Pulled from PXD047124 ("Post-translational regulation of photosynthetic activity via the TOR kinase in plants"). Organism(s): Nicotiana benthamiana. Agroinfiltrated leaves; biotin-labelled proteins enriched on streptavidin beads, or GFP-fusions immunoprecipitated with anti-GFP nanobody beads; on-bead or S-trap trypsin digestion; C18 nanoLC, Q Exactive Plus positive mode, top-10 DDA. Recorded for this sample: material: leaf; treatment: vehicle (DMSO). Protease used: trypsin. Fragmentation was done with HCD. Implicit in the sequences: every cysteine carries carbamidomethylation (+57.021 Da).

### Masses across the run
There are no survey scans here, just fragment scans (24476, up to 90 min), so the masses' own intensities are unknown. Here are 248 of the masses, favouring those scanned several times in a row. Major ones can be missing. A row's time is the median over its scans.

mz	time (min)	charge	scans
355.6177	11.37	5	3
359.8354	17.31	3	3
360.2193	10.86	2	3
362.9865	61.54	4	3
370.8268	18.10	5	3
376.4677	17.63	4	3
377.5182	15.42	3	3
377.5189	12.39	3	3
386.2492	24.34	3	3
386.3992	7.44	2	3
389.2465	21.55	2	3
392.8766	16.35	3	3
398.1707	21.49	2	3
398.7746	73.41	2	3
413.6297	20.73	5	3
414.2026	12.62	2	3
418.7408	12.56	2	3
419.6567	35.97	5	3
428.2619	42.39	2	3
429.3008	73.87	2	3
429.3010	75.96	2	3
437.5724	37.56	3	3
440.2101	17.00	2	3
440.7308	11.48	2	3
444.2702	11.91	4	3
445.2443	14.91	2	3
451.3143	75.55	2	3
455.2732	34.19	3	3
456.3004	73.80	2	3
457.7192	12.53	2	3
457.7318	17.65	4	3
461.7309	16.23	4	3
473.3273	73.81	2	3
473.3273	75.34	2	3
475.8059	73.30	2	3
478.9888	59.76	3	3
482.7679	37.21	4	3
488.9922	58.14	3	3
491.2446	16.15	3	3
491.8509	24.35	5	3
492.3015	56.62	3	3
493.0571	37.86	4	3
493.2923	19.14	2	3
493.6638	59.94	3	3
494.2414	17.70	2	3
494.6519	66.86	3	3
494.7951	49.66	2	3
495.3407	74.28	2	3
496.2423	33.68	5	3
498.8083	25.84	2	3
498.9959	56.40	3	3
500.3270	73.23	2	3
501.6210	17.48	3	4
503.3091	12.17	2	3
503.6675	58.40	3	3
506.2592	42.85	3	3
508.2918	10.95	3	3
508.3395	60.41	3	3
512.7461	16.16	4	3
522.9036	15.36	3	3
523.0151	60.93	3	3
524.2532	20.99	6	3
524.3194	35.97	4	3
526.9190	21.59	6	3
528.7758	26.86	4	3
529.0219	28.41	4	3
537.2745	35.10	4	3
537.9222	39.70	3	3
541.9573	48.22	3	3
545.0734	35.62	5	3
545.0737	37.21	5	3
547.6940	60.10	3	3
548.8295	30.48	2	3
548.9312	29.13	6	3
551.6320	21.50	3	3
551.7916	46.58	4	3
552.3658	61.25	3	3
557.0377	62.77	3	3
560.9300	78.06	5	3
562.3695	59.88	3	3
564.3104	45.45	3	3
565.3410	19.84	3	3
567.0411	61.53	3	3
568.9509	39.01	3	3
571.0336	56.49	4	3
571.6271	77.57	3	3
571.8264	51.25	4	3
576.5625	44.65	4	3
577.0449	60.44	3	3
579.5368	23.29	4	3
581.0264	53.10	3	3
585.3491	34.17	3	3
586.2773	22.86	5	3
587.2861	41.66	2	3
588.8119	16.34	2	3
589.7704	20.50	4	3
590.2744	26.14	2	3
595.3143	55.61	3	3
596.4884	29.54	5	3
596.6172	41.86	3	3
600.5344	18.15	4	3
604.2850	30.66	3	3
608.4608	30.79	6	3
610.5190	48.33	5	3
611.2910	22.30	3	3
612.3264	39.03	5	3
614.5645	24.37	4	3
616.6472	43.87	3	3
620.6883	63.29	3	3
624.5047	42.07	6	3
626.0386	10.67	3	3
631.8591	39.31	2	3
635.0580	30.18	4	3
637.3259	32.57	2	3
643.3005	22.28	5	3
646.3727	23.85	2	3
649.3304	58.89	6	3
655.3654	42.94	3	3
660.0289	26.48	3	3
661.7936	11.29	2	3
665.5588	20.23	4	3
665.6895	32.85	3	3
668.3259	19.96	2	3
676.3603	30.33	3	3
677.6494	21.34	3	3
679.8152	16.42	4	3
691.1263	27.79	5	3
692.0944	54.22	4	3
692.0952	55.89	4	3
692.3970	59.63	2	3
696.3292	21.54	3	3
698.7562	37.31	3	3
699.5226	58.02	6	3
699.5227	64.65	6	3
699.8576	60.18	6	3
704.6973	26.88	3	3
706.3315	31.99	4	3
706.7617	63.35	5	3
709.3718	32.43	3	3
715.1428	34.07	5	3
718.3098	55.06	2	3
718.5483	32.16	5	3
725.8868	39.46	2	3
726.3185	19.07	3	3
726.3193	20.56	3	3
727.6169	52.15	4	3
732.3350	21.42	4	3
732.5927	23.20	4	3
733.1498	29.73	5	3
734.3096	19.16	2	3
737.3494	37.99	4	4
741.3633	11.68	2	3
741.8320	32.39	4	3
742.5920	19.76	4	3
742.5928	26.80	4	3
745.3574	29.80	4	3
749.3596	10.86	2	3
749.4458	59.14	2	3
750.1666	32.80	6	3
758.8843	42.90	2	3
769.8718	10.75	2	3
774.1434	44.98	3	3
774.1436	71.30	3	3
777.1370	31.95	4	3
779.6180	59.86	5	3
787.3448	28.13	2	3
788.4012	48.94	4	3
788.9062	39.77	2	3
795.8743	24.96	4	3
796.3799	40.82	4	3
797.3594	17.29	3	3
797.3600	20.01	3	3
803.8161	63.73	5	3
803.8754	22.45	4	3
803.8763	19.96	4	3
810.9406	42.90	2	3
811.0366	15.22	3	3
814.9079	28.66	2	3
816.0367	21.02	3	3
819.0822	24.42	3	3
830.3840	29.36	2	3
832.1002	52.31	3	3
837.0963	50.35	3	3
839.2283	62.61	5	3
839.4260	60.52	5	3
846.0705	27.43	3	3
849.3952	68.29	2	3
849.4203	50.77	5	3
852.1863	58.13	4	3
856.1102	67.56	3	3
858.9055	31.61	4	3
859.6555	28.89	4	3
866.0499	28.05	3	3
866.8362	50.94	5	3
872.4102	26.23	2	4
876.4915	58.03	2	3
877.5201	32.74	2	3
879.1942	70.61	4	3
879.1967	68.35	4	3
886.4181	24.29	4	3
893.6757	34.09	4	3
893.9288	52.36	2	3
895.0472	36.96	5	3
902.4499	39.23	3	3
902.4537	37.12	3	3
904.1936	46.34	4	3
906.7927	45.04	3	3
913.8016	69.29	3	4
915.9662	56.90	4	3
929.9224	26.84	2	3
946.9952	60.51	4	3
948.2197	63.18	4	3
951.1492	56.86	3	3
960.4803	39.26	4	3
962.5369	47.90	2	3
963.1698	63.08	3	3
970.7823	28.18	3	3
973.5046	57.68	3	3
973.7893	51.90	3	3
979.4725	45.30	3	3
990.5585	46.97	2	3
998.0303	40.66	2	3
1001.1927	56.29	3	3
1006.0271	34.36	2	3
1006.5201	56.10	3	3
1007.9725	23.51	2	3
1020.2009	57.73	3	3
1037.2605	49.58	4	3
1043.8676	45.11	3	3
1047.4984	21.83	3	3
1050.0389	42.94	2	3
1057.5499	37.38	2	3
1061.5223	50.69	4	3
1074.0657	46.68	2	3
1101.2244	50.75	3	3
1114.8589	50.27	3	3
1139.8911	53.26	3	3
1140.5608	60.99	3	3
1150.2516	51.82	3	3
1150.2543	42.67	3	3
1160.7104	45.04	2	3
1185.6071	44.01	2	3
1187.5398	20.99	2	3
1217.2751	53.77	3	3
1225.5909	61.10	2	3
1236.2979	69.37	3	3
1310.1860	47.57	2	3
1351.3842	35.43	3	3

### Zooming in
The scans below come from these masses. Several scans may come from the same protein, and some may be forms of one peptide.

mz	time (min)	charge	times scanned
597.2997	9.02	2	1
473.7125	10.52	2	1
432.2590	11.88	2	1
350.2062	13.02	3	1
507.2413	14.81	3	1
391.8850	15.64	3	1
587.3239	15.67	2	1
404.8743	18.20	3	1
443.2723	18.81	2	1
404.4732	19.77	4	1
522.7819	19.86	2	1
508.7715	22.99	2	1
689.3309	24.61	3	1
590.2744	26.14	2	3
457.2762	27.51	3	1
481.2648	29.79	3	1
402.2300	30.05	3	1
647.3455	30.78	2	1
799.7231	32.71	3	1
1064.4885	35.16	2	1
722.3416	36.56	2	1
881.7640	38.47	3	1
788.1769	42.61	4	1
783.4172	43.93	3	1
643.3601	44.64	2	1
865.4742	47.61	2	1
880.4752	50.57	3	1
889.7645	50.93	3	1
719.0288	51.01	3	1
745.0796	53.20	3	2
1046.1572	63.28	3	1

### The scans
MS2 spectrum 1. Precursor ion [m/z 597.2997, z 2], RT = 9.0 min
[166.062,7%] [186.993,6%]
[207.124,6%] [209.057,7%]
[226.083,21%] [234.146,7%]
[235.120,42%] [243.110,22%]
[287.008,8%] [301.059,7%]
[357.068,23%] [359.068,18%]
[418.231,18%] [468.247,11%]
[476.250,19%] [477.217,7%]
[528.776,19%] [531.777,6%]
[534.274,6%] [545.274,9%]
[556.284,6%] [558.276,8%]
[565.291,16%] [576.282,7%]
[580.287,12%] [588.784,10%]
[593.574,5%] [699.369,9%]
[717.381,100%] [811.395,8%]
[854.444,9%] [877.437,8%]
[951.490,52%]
Best candidate: NQPHPTTPSSK (confidence 0.99)
Identified fragments:
- y(7), 717.381
- y(9), 951.490
- PH internal, 235.120
- b(2), 243.110
- b(2)-NH3, 226.083
- y(9)++, 476.250
- y(4), 418.231
- precursor-NH3++, 588.784
- y(7)-H2O, 699.369
- y(8), 854.444
- b(4), 477.217
- y(2), 234.146
- PH-CO internal, 207.124

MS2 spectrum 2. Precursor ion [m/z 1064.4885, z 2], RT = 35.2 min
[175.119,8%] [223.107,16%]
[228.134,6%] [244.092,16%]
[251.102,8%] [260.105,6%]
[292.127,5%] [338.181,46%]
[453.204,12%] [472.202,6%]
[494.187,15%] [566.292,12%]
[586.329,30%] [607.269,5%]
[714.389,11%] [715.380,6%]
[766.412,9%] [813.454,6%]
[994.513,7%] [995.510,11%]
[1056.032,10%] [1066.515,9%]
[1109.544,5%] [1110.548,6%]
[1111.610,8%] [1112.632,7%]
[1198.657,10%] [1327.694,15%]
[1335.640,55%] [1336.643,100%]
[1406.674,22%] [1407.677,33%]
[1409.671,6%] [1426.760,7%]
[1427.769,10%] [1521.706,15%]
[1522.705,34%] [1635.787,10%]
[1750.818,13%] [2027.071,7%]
Best candidate: SYQDLDAPEDEVTVIDYR (confidence 0.99)
Identified fragments:
- y(11), 1335.640
- y(2), 338.181
- y(12) iso1, 1407.677
- y(12), 1406.674
- a(2), 223.107
- b(4), 494.187
- y(13), 1521.706
- y(4), 566.292
- y(3), 453.204
- y(6), 766.412
- b(2), 251.102
- y(1), 175.119
- y(8), 994.513
- y(9) iso1, 1110.548
- QDLD internal, 472.202
- b(5), 607.269
- y(9), 1109.544

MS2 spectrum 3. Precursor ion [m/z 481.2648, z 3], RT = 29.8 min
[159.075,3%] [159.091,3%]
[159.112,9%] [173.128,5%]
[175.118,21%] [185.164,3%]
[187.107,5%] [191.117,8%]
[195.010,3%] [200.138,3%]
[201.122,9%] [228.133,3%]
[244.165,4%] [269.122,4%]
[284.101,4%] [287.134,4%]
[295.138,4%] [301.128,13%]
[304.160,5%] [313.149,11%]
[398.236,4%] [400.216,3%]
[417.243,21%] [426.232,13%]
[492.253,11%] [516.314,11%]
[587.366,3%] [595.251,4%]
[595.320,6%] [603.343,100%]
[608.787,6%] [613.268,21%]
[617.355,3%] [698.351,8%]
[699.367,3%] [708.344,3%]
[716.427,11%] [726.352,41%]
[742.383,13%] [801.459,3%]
Best candidate: YHPTNLISVIER (confidence 0.99)
Identified fragments:
- y(5), 603.343
- b(6), 726.352
- y(3), 417.243
- y(1), 175.118
- b(5), 613.268
- b(2), 301.128
- PTNL internal, 426.232
- PTN internal, 313.149
- y(4), 516.314
- y(6), 716.427
- SV-CO internal, 159.112
- IS internal, 201.122
- SV internal, 187.107
- IS-CO internal, 173.128
- y(2), 304.160
- PTN-H2O internal, 295.138
- y(2)-NH3, 287.134
- y(3)-NH3, 400.216
- NL-CO internal, 200.138
- b(6)-H2O, 708.344
- NL internal, 228.133

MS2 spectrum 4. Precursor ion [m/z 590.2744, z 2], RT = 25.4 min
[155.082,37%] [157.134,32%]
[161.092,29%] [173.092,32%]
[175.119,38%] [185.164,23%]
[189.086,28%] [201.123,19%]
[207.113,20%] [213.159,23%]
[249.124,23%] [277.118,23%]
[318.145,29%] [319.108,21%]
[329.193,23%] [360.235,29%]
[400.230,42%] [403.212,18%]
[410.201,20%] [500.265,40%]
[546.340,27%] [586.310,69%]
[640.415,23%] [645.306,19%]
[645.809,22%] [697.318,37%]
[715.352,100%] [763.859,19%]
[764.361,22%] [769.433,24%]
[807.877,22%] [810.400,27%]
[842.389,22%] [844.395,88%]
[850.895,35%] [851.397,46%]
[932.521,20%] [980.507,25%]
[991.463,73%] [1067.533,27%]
Best candidate: TSFEEWARPG (confidence 0.99)
Identified fragments:
- y(6), 715.352
- y(7), 844.395
- y(8), 991.463
- y(5), 586.310
- y(4), 400.230
- y(2)-H2O, 155.082
- y(2), 173.092
- a(2), 161.092
- b(3)-H2O, 318.145
- b(2), 189.086
- y(3), 329.193

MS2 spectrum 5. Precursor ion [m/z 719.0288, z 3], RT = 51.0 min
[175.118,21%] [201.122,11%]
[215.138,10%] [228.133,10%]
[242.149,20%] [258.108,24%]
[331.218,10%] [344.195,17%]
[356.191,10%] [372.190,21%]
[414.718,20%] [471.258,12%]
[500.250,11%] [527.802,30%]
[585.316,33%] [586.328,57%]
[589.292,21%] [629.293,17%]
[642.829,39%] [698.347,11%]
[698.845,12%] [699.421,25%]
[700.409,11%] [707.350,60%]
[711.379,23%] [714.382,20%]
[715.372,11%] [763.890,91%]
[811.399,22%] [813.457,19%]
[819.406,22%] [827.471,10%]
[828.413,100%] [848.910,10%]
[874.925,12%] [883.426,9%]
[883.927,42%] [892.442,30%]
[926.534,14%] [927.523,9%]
Best candidate: [Gln->pyro-Glu]-QFIQELEDDILPAEAERR (confidence 0.99)
Identified fragments:
- y(14)++, 828.413
- y(13)++, 763.890
- y(12)++, 707.350
- y(15)-NH3++, 883.927
- y(11)++, 642.829
- y(10)++, 585.316
- y(9)++, 527.802
- y(15)++, 892.442
- QE internal, 258.108
- y(14)-H2O++, 819.406
- y(7)-NH3, 811.399
- y(1), 175.118
- b(3), 372.190
- y(7)++, 414.718
- IQ internal, 242.149
- a(3), 344.195
- b(5), 629.293
- y(12)-H2O++ iso1, 698.845
- y(8)++, 471.258
- b(4), 500.250
- y(12)-H2O++, 698.347
- y(2), 331.218

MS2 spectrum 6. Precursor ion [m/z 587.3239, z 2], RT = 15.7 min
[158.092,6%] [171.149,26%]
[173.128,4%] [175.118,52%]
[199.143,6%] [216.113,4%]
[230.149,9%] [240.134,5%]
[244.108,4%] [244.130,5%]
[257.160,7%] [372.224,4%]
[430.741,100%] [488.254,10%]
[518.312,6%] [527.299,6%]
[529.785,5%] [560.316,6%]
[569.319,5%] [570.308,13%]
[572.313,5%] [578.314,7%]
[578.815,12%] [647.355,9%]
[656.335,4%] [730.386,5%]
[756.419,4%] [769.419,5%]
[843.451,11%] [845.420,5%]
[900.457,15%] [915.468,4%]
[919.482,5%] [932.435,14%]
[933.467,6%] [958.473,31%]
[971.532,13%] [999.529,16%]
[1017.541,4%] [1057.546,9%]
Best candidate: VVDGREIMVR (confidence 0.99)
Identified fragments:
- y(7)++, 430.741
- y(1), 175.118
- y(8)-NH3, 958.473
- a(2), 171.149
- b(9), 999.529
- b(8), 900.457
- a(9), 971.532
- precursor-NH3++, 578.815
- y(7)-NH3, 843.451
- y(8)++, 488.254
- y(9)-NH3, 1057.546
- y(5), 647.355
- precursor-H2O++, 578.314
- y(2)-NH3, 257.160
- b(2), 199.143
- y(1)-NH3, 158.092
- y(4), 518.312
- b(7), 769.419
- b(6), 656.335

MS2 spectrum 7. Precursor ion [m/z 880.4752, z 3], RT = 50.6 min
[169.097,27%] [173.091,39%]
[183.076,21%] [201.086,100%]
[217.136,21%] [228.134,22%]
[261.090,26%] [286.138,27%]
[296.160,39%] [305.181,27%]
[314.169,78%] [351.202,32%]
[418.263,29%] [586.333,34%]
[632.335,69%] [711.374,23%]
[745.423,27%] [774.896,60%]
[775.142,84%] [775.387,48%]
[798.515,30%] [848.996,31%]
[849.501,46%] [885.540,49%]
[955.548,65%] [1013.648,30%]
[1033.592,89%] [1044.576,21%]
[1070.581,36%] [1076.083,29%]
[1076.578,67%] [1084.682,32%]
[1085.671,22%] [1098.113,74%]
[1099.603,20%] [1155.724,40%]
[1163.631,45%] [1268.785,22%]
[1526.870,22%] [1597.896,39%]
Best candidate: EALMEGVNVVAEEIAAKSPLAVIGTK (confidence 0.90)
Identified fragments:
- b(2), 201.086
- y(21)++, 1033.592
- b(3), 314.169
- y(22)++, 1098.113
- y(19)++, 955.548
- y(9), 885.540
- y(17)++ iso1, 849.501
- y(23)++, 1163.631
- b(3)-H2O, 296.160
- a(2), 173.091
- y(16), 1597.896
- y(11), 1084.682
- y(17)++, 848.996
- y(8), 798.515
- y(4), 418.263
- EGV internal, 286.138
- y(3), 305.181
- ME internal, 261.090
- y(13), 1268.785
- y(15), 1526.870
- b(2)-H2O, 183.076

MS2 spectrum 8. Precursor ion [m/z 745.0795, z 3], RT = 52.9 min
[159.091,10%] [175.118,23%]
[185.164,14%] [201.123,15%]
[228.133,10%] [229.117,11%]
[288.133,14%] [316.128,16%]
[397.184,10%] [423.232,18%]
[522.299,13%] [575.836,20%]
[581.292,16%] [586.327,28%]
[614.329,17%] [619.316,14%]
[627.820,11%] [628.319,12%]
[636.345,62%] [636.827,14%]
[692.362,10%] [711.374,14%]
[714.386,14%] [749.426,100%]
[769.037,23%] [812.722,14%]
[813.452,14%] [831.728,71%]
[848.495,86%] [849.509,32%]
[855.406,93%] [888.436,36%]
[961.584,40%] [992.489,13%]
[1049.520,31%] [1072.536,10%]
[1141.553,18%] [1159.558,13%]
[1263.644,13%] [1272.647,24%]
Best candidate: TGPPDIKDTFSLLVLNVTFR (confidence 0.99)
Identified fragments:
- y(6), 749.426
- y(7), 848.495
- y(5), 636.345
- y(8), 961.584
- b(12), 1272.647
- y(1), 175.118
- y(3), 423.232
- b(11)-H2O, 1141.553
- b(6), 581.292
- SL internal, 201.123
- y(5)-NH3, 619.316
- b(12)++, 636.827
- y(4), 522.299
- b(11), 1159.558
- b(12)-NH3++, 628.319
- b(12)-H2O++, 627.820
- DI internal, 229.117
- a(3), 228.133
- b(10), 1072.536
- b(7)-NH3, 692.362

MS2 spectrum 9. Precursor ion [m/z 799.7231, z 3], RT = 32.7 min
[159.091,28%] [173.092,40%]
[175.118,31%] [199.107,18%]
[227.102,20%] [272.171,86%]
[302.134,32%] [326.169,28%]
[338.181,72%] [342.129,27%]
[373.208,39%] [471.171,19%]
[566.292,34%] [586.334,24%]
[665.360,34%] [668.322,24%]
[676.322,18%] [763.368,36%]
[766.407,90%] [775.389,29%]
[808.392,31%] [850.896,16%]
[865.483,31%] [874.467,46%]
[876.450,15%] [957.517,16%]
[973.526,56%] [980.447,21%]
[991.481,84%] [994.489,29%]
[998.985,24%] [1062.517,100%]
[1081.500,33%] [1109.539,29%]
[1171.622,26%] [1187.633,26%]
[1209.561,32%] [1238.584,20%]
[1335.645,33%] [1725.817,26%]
Relative to scan 2, this peptide measures about 269.19 Da heavier. Recurring here: scan 2's y(1), y(2), y(4), y(6), y(9) and y(11). Shifted by that mass: that scan's b(4) to 763.368 (b(6) here), b(5) to 876.450 (b(7) here).
Best candidate: LRSYQDLDAPEDEVTVIDYR (confidence 0.99)
Identified fragments:
- b(9), 1062.517
- y(6), 766.407
- b(8), 991.481
- y(2), 338.181
- b(6), 763.368
- y(5), 665.360
- y(4), 566.292
- y(11), 1335.645
- y(1), 175.118
- y(9), 1109.539
- PED internal, 342.129
- y(11)++, 668.322
- PE internal, 227.102
- y(10), 1238.584
- PEDE internal, 471.171
- PE-CO internal, 199.107
- b(7), 876.450

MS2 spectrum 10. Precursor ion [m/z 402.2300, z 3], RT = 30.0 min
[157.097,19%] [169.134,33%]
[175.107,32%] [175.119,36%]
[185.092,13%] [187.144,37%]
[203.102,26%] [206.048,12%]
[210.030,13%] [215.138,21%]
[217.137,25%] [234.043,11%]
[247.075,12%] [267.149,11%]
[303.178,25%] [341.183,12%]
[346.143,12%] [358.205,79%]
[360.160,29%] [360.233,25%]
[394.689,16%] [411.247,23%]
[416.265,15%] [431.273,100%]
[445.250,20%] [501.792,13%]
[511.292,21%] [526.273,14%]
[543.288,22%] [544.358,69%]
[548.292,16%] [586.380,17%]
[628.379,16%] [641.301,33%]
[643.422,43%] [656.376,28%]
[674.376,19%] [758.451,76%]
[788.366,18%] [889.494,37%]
Best candidate: TTLMDVLAGRK (confidence 0.99)
Identified fragments:
- y(4), 431.273
- y(7), 758.451
- y(5), 544.358
- y(6), 643.422
- TL-CO internal, 187.144
- y(8), 889.494
- a(2), 175.107
- LMD internal, 360.160
- b(2), 203.102
- y(3), 360.233
- TL internal, 215.138
- y(8)++, 445.250
- b(2)-H2O, 185.092
- y(9)++, 501.792
- MD internal, 247.075
- MDV internal, 346.143

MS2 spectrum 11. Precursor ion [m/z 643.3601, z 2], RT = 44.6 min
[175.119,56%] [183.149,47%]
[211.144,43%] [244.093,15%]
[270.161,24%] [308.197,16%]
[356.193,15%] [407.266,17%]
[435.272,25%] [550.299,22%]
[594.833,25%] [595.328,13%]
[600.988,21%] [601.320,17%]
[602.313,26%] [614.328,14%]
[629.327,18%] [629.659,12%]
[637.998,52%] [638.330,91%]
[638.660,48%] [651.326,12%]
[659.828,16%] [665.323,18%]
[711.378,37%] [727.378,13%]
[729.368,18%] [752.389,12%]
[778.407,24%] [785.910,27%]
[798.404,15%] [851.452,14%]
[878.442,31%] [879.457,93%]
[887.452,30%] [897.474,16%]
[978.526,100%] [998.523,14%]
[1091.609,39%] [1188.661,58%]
Best candidate: PPIVTLDDLFR (confidence 0.99)
Identified fragments:
- y(8), 978.526
- y(7), 879.457
- y(10), 1188.661
- y(1), 175.119
- PI-CO internal, 183.149
- PI internal, 211.144
- y(9), 1091.609
- y(3), 435.272
- y(10)++, 594.833
- y(6), 778.407
- y(4), 550.299
- y(5), 665.323
- b(4), 407.266
- b(3), 308.197
- b(8), 851.452

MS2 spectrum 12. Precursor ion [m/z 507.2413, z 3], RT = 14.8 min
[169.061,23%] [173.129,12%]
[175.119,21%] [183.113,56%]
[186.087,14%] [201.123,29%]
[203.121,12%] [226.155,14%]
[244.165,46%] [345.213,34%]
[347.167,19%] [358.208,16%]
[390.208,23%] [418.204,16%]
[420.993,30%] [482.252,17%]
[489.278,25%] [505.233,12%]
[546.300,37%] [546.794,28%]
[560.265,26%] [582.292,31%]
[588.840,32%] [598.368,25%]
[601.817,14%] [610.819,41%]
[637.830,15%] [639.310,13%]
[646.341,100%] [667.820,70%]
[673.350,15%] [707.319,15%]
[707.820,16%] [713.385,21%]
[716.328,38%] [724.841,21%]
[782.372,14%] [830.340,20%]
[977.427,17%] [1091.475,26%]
Best candidate: ANGGERFDLSDNPK (confidence 0.99)
Identified fragments:
- y(12)++, 667.820
- y(2), 244.165
- y(13)-NH3++, 716.328
- y(5), 560.265
- b(2)-NH3, 169.061
- y(13)++, 724.841
- b(8)-NH3, 830.340
- y(3), 358.208
- y(6), 673.350
- b(2), 186.087
- y(2)-H2O, 226.155
- y(11)++, 639.310

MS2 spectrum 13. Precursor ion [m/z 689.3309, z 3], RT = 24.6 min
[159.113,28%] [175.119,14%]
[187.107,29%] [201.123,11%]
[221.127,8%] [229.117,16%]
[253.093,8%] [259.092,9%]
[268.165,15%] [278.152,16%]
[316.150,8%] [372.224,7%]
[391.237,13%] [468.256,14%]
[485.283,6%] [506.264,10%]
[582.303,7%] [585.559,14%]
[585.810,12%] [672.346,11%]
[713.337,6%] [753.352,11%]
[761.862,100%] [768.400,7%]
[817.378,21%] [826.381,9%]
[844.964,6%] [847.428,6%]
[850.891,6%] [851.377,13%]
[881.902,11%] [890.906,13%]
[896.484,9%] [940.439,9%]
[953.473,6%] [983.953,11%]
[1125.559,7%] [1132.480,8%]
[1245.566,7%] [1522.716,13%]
Best candidate: VSVEEPGNENDKYVDIMK (confidence 0.70) / VSVEEPGNENDKYVDLMK (confidence 0.30)
I/L variants: identical fragment masses.
Identified fragments under the best match:
- y(13)++, 761.862
- b(2), 187.107
- a(2), 159.113
- y(14)-H2O++, 817.378
- VE internal, 229.117
- y(2), 278.152
- b(3)-H2O, 268.165
- y(15)++, 890.906
- y(13), 1522.716
- y(3), 391.237
- y(17)++, 983.953
- y(13)-NH3++, 753.352
- VE-CO internal, 201.123
- y(15)-H2O++, 881.902
- y(4), 506.264
- EE internal, 259.092
- y(14)++, 826.381
- y(16)++, 940.439
- y(7), 896.484
- SVE internal, 316.150
- y(6), 768.400
- y(9), 1125.559
- y(12)++, 713.337

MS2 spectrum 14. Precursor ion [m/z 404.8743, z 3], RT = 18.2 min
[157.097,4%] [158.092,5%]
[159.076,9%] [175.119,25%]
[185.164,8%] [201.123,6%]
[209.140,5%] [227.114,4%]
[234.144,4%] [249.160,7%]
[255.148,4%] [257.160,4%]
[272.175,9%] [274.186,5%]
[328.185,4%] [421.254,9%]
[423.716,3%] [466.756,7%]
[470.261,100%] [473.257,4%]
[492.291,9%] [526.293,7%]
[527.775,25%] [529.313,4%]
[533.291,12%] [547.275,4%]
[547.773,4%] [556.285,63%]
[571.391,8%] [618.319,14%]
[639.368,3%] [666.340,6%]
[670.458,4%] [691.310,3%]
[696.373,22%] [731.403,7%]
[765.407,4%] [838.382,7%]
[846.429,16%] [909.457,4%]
Best candidate: TGDSRGFAFVR (confidence 0.99)
Identified fragments:
- y(8)++, 470.261
- y(10)++, 556.285
- y(1), 175.119
- y(9)++, 527.775
- y(3), 421.254
- y(4), 492.291
- b(2), 159.076
- y(2), 274.186
- y(1)-NH3, 158.092
- y(2)-NH3, 257.160
- y(10)-NH3++, 547.773
- y(10)-H2O++, 547.275

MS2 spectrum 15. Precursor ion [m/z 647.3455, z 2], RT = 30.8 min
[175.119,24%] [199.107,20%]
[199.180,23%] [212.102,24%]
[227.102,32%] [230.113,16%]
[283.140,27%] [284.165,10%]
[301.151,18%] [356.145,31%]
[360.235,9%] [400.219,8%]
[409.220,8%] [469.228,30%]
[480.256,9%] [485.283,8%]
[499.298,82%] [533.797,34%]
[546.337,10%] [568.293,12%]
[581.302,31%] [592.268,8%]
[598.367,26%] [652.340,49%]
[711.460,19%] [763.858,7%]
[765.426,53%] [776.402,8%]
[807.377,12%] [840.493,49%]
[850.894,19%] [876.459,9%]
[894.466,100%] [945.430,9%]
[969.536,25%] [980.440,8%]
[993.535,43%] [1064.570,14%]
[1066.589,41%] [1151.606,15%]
Best candidate: AASAVELATAFSR (confidence 0.99)
Identified fragments:
- y(8), 894.466
- y(7), 765.426
- y(6), 652.340
- y(9), 993.535
- y(5), 581.302
- b(4)-H2O, 283.140
- y(1), 175.119
- b(3)-H2O, 212.102
- b(4), 301.151
- b(3), 230.113
- y(11), 1151.606
- y(10), 1064.570
- y(4), 480.256
- y(8)-H2O, 876.459
- y(3), 409.220
- b(5), 400.219

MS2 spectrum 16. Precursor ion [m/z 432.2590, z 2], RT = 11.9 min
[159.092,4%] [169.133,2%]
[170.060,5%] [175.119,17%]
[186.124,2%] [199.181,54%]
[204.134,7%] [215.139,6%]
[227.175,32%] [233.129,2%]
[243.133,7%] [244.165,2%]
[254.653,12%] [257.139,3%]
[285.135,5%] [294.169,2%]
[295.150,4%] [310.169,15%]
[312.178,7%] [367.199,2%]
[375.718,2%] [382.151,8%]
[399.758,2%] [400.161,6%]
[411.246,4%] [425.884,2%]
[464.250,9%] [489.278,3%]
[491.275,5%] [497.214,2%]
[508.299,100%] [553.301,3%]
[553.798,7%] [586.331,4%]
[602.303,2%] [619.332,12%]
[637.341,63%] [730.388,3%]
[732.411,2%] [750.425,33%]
Best candidate: ILEPVHR (confidence 0.99)
Identified fragments:
- y(4), 508.299
- y(5), 637.341
- a(2), 199.181
- y(6), 750.425
- b(2), 227.175
- y(1), 175.119
- y(5)-H2O++, 310.169
- y(4)++, 254.653
- y(5)-H2O, 619.332
- LE internal, 243.133
- y(2), 312.178
- LE-CO internal, 215.139
- y(4)-NH3, 491.275
- y(3), 411.246
- y(2)-NH3, 295.150
- y(2)-H2O, 294.169
- y(6)-H2O, 732.411
- y(6)++, 375.718
Probable co-eluting peptide: HFDPYGK/2 at m/z 432.21, with y(2) 204.134, b(2) 285.135, y(3) 367.199, b(3) 400.161, y(4) 464.250, b(4) 497.214

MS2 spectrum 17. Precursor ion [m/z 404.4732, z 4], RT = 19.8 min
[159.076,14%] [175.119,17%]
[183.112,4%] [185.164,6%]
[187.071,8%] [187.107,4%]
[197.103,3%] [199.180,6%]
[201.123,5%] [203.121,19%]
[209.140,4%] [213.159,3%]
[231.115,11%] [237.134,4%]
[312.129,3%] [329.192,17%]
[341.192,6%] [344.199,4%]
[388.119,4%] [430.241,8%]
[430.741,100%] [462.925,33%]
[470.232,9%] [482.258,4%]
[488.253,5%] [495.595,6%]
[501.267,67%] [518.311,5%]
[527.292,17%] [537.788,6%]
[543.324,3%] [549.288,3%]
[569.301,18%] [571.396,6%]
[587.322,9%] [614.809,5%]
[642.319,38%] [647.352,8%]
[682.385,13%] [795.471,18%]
Relative to scan 6, the neutral mass is about 441.23 Da heavier. Shared peaks include scan 6's y(1), y(4), y(5), y(7)++ and y(8)++.
Best candidate: LDGRVVDGREIMVR (confidence 0.98)
Identified fragments:
- y(7)++, 430.741
- y(13)+++, 501.267
- y(12)+++, 462.925
- MV-CO internal, 203.121
- y(1), 175.119
- MV internal, 231.115
- y(10)++, 587.322
- y(5), 647.352
- y(9)++, 537.788
- y(8)++, 488.253
- a(2), 201.123
- y(4), 518.311
- IMV internal, 344.199
- b(10)++, 549.288

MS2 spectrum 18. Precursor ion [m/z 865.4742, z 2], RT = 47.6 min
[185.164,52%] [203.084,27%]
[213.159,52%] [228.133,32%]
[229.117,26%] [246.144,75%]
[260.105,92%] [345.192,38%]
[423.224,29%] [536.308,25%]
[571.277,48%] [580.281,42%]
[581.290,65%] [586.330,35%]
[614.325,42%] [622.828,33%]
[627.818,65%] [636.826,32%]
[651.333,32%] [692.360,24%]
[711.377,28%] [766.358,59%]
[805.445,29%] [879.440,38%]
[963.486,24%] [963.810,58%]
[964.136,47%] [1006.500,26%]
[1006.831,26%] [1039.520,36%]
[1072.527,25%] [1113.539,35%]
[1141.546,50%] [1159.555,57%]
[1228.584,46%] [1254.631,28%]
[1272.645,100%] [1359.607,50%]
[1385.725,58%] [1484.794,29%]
Relative to scan 8, this peptide measures about 503.28 Da lighter. Shared peaks include scan 8's b(6), b(10), b(11), b(12) and b(12)++. Shifted by that mass: that scan's y(6) to 246.144 (y(2) here).
Best candidate: TGPPDIKDTFSLLVLN (confidence 0.90)
Identified fragments:
- b(12), 1272.645
- y(2), 246.144
- b(12)-H2O++, 627.818
- b(6), 581.290
- b(13), 1385.725
- b(11), 1159.555
- LV-CO internal, 185.164
- LV internal, 213.159
- b(11)-H2O, 1141.546
- b(11)-H2O++, 571.277
- b(11)++, 580.281
- a(3), 228.133
- b(12)++, 636.826
- PPDI internal, 423.224
- b(14), 1484.794
- b(12)-H2O, 1254.631
- y(2)-NH3, 229.117
- b(10), 1072.527
- b(7)-NH3, 692.360

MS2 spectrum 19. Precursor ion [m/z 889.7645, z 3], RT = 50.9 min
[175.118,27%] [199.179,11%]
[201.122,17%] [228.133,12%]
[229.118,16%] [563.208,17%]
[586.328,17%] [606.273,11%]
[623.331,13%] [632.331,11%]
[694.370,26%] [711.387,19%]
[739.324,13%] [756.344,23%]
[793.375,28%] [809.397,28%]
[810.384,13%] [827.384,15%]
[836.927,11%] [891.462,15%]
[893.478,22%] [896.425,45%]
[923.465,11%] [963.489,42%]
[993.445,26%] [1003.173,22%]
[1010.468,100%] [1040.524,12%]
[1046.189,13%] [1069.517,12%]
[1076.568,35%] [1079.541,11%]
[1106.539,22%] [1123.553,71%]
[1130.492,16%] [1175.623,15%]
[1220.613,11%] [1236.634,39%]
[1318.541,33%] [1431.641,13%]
Best candidate: VENQEGVANFDDILLNSDAFMVAR (confidence 0.99)
Identified fragments:
- y(9), 1010.468
- y(10), 1123.553
- y(8), 896.425
- y(11), 1236.634
- b(12), 1318.541
- y(7), 809.397
- y(1), 175.118
- y(9)-NH3, 993.445
- y(6), 694.370
- b(7), 756.344
- y(10)-NH3, 1106.539
- a(2), 201.122
- b(2), 229.118
- b(8), 827.384
- y(5), 623.331
- b(7)-NH3, 739.324
- b(13), 1431.641
- LN internal, 228.133

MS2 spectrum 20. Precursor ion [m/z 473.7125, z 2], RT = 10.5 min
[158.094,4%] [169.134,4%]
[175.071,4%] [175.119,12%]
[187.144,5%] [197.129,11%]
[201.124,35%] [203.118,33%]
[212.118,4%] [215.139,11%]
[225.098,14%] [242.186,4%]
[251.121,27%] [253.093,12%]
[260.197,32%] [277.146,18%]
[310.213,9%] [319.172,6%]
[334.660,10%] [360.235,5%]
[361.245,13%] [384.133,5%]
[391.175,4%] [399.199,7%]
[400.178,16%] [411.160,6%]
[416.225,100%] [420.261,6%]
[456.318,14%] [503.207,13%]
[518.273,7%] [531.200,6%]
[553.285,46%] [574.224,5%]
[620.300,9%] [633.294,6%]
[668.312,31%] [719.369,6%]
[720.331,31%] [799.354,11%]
Best candidate: FMDHPSGR (confidence 0.99)
Identified fragments:
- y(4), 416.225
- y(5), 553.285
- y(6), 668.312
- a(2), 251.121
- y(5)++, 277.146
- y(7)++, 400.178
- DH-CO internal, 225.098
- a(4), 503.207
- y(1), 175.119
- DH internal, 253.093
- y(7), 799.354
- y(6)++, 334.660
- y(4)-NH3, 399.199
- b(4), 531.200
- y(3), 319.172
- MDH internal, 384.133
- y(7)-H2O++, 391.175
- y(1)-NH3, 158.094

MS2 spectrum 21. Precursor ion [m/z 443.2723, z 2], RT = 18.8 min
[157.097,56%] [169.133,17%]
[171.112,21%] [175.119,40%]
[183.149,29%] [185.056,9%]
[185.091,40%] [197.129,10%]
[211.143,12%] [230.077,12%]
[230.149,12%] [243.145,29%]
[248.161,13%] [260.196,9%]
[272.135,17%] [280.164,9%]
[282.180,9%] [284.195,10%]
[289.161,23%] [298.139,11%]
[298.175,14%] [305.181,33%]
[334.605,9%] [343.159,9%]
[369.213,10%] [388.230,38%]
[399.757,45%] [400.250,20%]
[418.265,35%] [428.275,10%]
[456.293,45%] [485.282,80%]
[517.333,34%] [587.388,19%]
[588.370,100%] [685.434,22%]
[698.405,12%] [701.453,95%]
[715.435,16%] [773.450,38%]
Best candidate: SPLAVIGTK (confidence 0.99)
Identified fragments:
- y(6), 588.370
- y(7), 701.453
- a(2), 157.097
- y(8)++, 399.757
- b(2), 185.091
- y(4), 418.265
- y(5), 517.333
- y(3), 305.181
- PL-CO internal, 183.149
- AV internal, 171.112
- y(4)-H2O, 400.250
- b(3), 298.175
- y(2), 248.161
- y(2)-H2O, 230.149
- PL internal, 211.143
- LAV internal, 284.195
- b(4), 369.213
- PLA internal, 282.180
- b(3)-H2O, 280.164

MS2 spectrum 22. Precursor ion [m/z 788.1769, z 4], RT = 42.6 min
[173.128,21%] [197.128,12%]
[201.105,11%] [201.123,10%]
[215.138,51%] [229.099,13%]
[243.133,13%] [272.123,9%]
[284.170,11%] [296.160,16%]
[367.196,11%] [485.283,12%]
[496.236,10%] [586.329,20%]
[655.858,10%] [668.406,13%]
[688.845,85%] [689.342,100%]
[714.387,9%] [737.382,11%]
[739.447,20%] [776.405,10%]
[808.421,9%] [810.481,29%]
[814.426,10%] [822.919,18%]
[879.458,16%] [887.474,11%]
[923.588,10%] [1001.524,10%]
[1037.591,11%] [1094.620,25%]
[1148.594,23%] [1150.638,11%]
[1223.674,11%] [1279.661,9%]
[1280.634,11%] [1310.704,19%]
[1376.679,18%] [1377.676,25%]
Best candidate: EIAAELQAKPDLIIGNYSEGNLAASLLAHK (confidence 0.90)
Identified fragments:
- a(2), 215.138
- y(8), 810.481
- y(11), 1094.620
- b(11)-H2O, 1148.594
- SL-CO internal, 173.128
- y(7), 739.447
- y(13), 1310.704
- y(16)++, 822.919
- b(3)-H2O, 296.160
- y(17)++, 879.458
- y(6), 668.406
- b(2), 243.133
- y(12), 1223.674
- y(14)++, 737.382
- y(2), 284.170
- y(10), 1037.591
- b(4)-H2O, 367.196
- b(5)-H2O, 496.236
- y(13)++, 655.858
- SL internal, 201.123
- AAE internal, 272.123
- b(8)-H2O, 808.421

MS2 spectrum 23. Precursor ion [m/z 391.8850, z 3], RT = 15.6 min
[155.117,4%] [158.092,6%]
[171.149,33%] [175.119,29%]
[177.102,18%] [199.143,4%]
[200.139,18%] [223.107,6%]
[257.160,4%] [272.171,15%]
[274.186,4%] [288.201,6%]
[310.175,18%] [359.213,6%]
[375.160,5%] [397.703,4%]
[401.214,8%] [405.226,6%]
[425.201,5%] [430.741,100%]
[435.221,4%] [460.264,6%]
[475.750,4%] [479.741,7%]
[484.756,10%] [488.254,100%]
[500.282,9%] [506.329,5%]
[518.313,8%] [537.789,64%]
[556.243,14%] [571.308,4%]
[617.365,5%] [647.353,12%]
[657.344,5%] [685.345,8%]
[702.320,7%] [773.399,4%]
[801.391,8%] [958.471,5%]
The same neutral mass as scan 6, at another charge and at about the same time. Recurring here: scan 6's b(2), y(1), y(4), y(5), y(7)++ and y(8)++.
Best candidate: VVDGREIMVR (confidence 0.99)
Identified fragments:
- y(8)++, 488.254
- y(7)++, 430.741
- y(9)++, 537.789
- a(2), 171.149
- y(1), 175.119
- y(5), 647.353
- y(4), 518.313
- y(8)-NH3++, 479.741
- y(3), 405.226
- y(1)-NH3, 158.092
- y(8)-NH3, 958.471
- b(2), 199.143
- y(2)-NH3, 257.160
- y(2), 274.186

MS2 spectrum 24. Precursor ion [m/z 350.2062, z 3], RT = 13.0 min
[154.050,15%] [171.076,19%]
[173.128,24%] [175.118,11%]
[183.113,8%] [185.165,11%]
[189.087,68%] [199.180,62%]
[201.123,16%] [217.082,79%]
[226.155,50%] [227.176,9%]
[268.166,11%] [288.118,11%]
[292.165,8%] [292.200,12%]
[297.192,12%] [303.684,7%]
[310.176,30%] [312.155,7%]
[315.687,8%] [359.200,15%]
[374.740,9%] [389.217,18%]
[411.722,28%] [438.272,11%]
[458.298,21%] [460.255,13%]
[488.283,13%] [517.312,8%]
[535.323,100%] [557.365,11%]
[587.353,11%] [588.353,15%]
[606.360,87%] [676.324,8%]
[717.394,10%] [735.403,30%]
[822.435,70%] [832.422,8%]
Best candidate: LLSEAPKYK (confidence 0.99)
Identified fragments:
- y(4), 535.323
- y(5), 606.360
- SE internal, 217.082
- y(7), 822.435
- SE-CO internal, 189.087
- a(2), 199.180
- PK internal, 226.155
- y(2), 310.176
- y(6), 735.403
- y(7)++, 411.722
- LS-CO internal, 173.128
- PKY internal, 389.217
- LS internal, 201.123
- y(6)-H2O++, 359.200
- APKY internal, 460.255
- APK internal, 297.192
- y(3), 438.272
- SEA internal, 288.118
- y(4)++, 268.166
- y(6)-H2O, 717.394
- b(2), 227.176
- LS-H2O internal, 183.113
- y(2)-H2O, 292.165
- y(4)-H2O, 517.312
- y(5)++, 303.684

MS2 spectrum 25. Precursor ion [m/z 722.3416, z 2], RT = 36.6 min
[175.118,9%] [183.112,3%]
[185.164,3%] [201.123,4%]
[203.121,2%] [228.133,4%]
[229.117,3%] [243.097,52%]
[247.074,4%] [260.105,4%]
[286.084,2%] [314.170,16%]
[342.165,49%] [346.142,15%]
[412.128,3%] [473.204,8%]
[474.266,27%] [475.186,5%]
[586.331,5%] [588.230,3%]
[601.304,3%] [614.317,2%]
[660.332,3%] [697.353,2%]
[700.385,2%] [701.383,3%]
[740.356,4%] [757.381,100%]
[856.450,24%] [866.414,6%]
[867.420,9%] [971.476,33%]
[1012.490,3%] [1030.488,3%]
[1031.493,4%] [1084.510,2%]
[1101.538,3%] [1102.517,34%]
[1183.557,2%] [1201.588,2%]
Best candidate: [Acetyl]-AEVMDVPADGLER (confidence 0.99)
Identified fragments:
- y(7), 757.381
- b(2), 243.097
- b(3), 342.165
- y(10), 1102.517
- y(9), 971.476
- y(4), 474.266
- y(8), 856.450
- a(3), 314.170
- VMD internal, 346.142
- y(1), 175.118
- b(4), 473.204
- EVMD internal, 475.186
- MD internal, 247.074
- EV-CO internal, 201.123
- y(7)-NH3, 740.356
- EV internal, 229.117
- b(5), 588.230
- y(6), 660.332
- y(11), 1201.588
- y(10)-H2O, 1084.510

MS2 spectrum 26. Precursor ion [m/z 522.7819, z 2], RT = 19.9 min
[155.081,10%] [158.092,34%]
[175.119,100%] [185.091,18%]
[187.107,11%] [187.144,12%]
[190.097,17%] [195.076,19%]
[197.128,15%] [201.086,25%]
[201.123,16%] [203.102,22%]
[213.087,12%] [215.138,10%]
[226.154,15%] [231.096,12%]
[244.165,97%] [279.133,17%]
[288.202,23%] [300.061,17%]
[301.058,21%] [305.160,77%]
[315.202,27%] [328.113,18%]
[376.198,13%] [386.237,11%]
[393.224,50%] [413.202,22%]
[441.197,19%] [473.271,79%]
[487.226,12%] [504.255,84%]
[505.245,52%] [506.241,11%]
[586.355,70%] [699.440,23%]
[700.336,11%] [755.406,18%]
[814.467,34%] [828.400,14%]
Best candidate: ETDLLSAAPK (confidence 0.99)
Identified fragments:
- y(2), 244.165
- y(5), 473.271
- y(6), 586.355
- y(8), 814.467
- y(3), 315.202
- y(7), 699.440
- a(2), 203.102
- b(4)-H2O, 441.197
- b(3)-H2O, 328.113
- y(2)-H2O, 226.154
- b(2), 231.096
- b(2)-H2O, 213.087
- y(4), 386.237

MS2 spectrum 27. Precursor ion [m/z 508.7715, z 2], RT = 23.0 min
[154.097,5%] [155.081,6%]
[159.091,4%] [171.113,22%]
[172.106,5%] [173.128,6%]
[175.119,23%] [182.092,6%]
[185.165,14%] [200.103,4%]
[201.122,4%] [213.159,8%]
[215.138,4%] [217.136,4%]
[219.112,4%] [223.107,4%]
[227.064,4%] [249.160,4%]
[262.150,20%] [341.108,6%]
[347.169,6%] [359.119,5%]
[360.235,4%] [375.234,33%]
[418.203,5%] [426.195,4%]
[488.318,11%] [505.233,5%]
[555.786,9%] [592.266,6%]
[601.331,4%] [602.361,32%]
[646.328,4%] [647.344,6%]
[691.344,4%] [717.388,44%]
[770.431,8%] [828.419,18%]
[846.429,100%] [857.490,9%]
Best candidate: GIEDNILSR (confidence 0.99)
Identified fragments:
- y(7), 846.429
- y(6), 717.388
- y(3), 375.234
- y(5), 602.361
- y(1), 175.119
- b(2), 171.113
- y(2), 262.150
- y(7)-H2O, 828.419
- y(4), 488.318
- EDN-H2O internal, 341.108
- LS-CO internal, 173.128
- EDN internal, 359.119
- LS internal, 201.122

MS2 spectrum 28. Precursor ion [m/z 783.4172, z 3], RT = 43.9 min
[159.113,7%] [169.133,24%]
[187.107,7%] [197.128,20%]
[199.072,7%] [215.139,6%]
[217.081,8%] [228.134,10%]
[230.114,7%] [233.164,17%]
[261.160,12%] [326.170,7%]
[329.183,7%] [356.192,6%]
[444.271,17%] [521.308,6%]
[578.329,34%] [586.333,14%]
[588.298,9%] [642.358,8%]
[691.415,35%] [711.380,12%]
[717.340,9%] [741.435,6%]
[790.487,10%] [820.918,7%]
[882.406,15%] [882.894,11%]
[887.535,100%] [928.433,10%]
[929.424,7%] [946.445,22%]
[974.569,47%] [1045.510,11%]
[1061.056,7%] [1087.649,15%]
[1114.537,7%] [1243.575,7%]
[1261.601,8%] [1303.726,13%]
Best candidate: VSSSNLETQVSELSPVLGFQVK (confidence 0.99)
Identified fragments:
- y(8), 887.535
- y(9), 974.569
- y(6), 691.415
- y(5), 578.329
- PV-CO internal, 169.133
- b(9), 946.445
- PV internal, 197.128
- y(8)++, 444.271
- y(10), 1087.649
- y(12), 1303.726
- y(4)++, 261.160
- b(10), 1045.510
- NL internal, 228.134
- y(7), 790.487
- b(9)-H2O, 928.433
- b(7), 717.340
- b(6), 588.298
- SE internal, 217.081
- PVLGFQ internal, 642.358
- b(12), 1261.601
- b(11)-H2O, 1114.537
- SE-H2O internal, 199.072
- b(9)-NH3, 929.424
- TQV internal, 329.183
- a(2), 159.113
- b(2), 187.107
- b(12)-H2O, 1243.575
- TQ internal, 230.114
- y(4), 521.308

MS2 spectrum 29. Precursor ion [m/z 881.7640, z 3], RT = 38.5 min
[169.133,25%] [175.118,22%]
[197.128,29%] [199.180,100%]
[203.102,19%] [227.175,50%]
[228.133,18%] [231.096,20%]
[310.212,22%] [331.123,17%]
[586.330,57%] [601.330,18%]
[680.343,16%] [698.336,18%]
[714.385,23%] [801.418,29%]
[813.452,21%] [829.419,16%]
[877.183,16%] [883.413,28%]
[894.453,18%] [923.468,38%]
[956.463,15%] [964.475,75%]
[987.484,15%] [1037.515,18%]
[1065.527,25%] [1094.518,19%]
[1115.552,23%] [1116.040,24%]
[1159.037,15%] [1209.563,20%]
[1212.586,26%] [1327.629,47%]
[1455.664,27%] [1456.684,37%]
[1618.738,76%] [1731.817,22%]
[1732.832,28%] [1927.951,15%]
Best candidate: LLTEDGSPVIYQDFTYAEYYKK (confidence 0.99)
Identified fragments:
- a(2), 199.180
- y(12), 1618.738
- y(7), 964.475
- b(2), 227.175
- y(10), 1327.629
- PV internal, 197.128
- y(6), 801.418
- y(13) iso1, 1732.832
- y(11), 1455.664
- y(9), 1212.586
- y(8), 1065.527
- PV-CO internal, 169.133
- b(3)-H2O, 310.212
- y(13), 1731.817
- TE internal, 231.096
- TE-CO internal, 203.102
- b(7)-H2O, 698.336
- y(4), 601.330
- b(9)-H2O, 894.453
- y(15), 1927.951

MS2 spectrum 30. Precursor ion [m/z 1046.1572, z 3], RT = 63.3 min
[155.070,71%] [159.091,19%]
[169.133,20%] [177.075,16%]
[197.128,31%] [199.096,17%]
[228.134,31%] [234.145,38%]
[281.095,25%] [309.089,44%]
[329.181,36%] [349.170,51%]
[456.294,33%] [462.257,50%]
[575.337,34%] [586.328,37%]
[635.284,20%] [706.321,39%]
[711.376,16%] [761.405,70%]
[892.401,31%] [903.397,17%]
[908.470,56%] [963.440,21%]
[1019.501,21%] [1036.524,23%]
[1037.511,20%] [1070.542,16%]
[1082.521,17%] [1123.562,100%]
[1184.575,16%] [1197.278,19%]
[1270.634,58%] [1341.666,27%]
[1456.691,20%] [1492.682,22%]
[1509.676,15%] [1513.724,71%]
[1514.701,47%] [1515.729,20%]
Best candidate: unassigned

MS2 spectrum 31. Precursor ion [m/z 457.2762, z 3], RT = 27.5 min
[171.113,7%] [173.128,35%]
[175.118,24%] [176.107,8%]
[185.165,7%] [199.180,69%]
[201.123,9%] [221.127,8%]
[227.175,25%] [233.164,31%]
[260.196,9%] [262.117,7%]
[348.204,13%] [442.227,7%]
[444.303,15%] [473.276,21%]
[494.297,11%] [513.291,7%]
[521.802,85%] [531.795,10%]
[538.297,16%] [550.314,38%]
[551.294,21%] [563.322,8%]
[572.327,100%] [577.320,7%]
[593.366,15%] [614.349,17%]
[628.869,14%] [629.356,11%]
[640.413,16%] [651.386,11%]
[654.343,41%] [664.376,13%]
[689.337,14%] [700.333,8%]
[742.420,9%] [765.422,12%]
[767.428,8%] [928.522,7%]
Best candidate: LITPSVLSDRLR (confidence 0.99)
Identified fragments:
- y(10)++, 572.327
- y(9)++, 521.802
- a(2), 199.180
- LS-CO internal, 173.128
- b(2), 227.175
- y(1), 175.118
- y(8)++, 473.276
- b(6)-H2O, 593.366
- y(3), 444.303
- y(11)++, 628.869
- y(9)+++, 348.204
- b(5)-H2O, 494.297
- y(6)-NH3, 742.420
- LS internal, 201.123
- y(10)-H2O++, 563.322
- y(8)-NH3, 928.522
- y(9)-NH3++, 513.291

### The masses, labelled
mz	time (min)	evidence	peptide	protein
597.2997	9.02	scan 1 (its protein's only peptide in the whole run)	NQPHPTTPSSK	14 kDa proline-rich protein DC2.15-like (A0A1U7YI39) (rests on one peptide)
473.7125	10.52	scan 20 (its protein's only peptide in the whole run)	FMDHPSGR	Zinc finger protein GIS2-like isoform X1 (A0A1U7WY08) (rests on one peptide)
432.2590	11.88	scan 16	ILEPVHR	Serine/arginine-rich splicing factor SC35-like (A0A1U7VHT6)
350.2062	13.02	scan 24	LLSEAPKYK	40S ribosomal protein S25 (A0A1U7UZX1)
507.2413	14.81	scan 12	ANGGERFDLSDNPK	Serrate RNA effector molecule isoform X1 (A0A1U7VB37)
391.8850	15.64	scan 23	VVDGREIMVR	Serine/arginine-rich splicing factor SC35-like (A0A1U7VHT6)
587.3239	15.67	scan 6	VVDGREIMVR	Serine/arginine-rich splicing factor SC35-like (A0A1U7VHT6)
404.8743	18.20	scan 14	TGDSRGFAFVR	Serine/arginine-rich splicing factor SC35-like (A0A1U7VHT6)
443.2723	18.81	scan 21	SPLAVIGTK	Delta(3,5)-Delta(2,4)-dienoyl-CoA isomerase, mitochondrial isoform X1 (A0A1U7Y9H4)
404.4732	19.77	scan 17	LDGRVVDGREIMVR	Serine/arginine-rich splicing factor SC35-like (A0A1U7VHT6)
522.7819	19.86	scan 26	ETDLLSAAPK	Serrate RNA effector molecule isoform X1 (A0A1U7VB37)
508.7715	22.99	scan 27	GIEDNILSR	Serrate RNA effector molecule isoform X1 (A0A1U7VB37)
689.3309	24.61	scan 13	VSVEEPGNENDKYVDIMK (I or L uncertain)	Uncharacterized protein LOC104222647 (A0A1U7WC08)
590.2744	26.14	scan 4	TSFEEWARPG	psaA
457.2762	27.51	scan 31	LITPSVLSDRLR	40S ribosomal protein S25 (A0A1U7UZX1)
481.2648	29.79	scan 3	YHPTNLISVIER	Serrate RNA effector molecule isoform X1 (A0A1U7VB37)
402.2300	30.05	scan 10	TTLMDVLAGRK	NbPDR1a
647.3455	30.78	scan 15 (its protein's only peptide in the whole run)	AASAVELATAFSR	Uncharacterized protein LOC104229068 isoform X1 (A0A1U7WRL4) (rests on one peptide)
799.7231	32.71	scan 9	LRSYQDLDAPEDEVTVIDYR	Serrate RNA effector molecule isoform X1 (A0A1U7VB37)
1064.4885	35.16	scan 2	SYQDLDAPEDEVTVIDYR	Serrate RNA effector molecule isoform X1 (A0A1U7VB37)
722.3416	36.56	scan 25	[Acetyl]-AEVMDVPADGLER	Serrate RNA effector molecule isoform X1 (A0A1U7VB37)
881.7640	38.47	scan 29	LLTEDGSPVIYQDFTYAEYYKK	Flavanone 3-dioxygenase (A0A1U7YFD0)
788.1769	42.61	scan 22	EIAAELQAKPDLIIGNYSEGNLAASLLAHK	Sucrose synthase (A0A1U7XSQ6)
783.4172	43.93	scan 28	VSSSNLETQVSELSPVLGFQVK	Uncharacterized protein LOC104222647 (A0A1U7WC08)
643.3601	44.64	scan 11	PPIVTLDDLFR	Uncharacterized protein LOC104222647 (A0A1U7WC08)
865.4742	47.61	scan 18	TGPPDIKDTFSLLVLN	Serine/arginine-rich splicing factor SC35-like (A0A1U7VHT6)
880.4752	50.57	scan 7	EALMEGVNVVAEEIAAKSPLAVIGTK	Delta(3,5)-Delta(2,4)-dienoyl-CoA isomerase, mitochondrial isoform X1 (A0A1U7Y9H4)
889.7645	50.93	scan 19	VENQEGVANFDDILLNSDAFMVAR	Pyruvate kinase, cytosolic isozyme (Q42954)
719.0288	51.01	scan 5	[Gln->pyro-Glu]-QFIQELEDDILPAEAERR	Serrate RNA effector molecule isoform X1 (A0A1U7VB37)
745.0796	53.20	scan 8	TGPPDIKDTFSLLVLNVTFR	Serine/arginine-rich splicing factor SC35-like (A0A1U7VHT6)
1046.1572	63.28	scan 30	unknown	-

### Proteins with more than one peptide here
- Scans 2, 3, 5, 9, 12, 25, 26 and 27: 8 peptides of Serrate RNA effector molecule isoform X1 (LOC104214238, A0A1U7VB37, Nicotiana sylvestris). These scans cover residues 2-14, 212-229, 259-270, 333-342, 372-380, 606-619 and 728-747 of its 749 residues.
- Scans 6, 8, 14, 16, 17, 18 and 23: 6 peptides of Serine/arginine-rich splicing factor SC35-like (LOC104213588, A0A1U7VHT6, Nicotiana sylvestris). These scans cover residues 7-26, 53-63, 77-90 and 106-112 of its 254 residues.
- Scans 7 and 21: 2 peptides of Delta(3,5)-Delta(2,4)-dienoyl-CoA isomerase, mitochondrial isoform X1 (LOC104244791, A0A1U7Y9H4, Nicotiana sylvestris). These scans cover residues 200-225 of its 274 residues.
- Scans 11, 13 and 28: 3 peptides of Uncharacterized protein LOC104222647 (LOC104222647, A0A1U7WC08, Nicotiana sylvestris). These scans cover residues 362-383, 446-463 and 768-778 of its 809 residues.
- Scans 24 and 31: 2 peptides of 40S ribosomal protein S25 (LOC104212185, A0A1U7UZX1, Nicotiana sylvestris). These scans cover residues 50-70 of its 107 residues.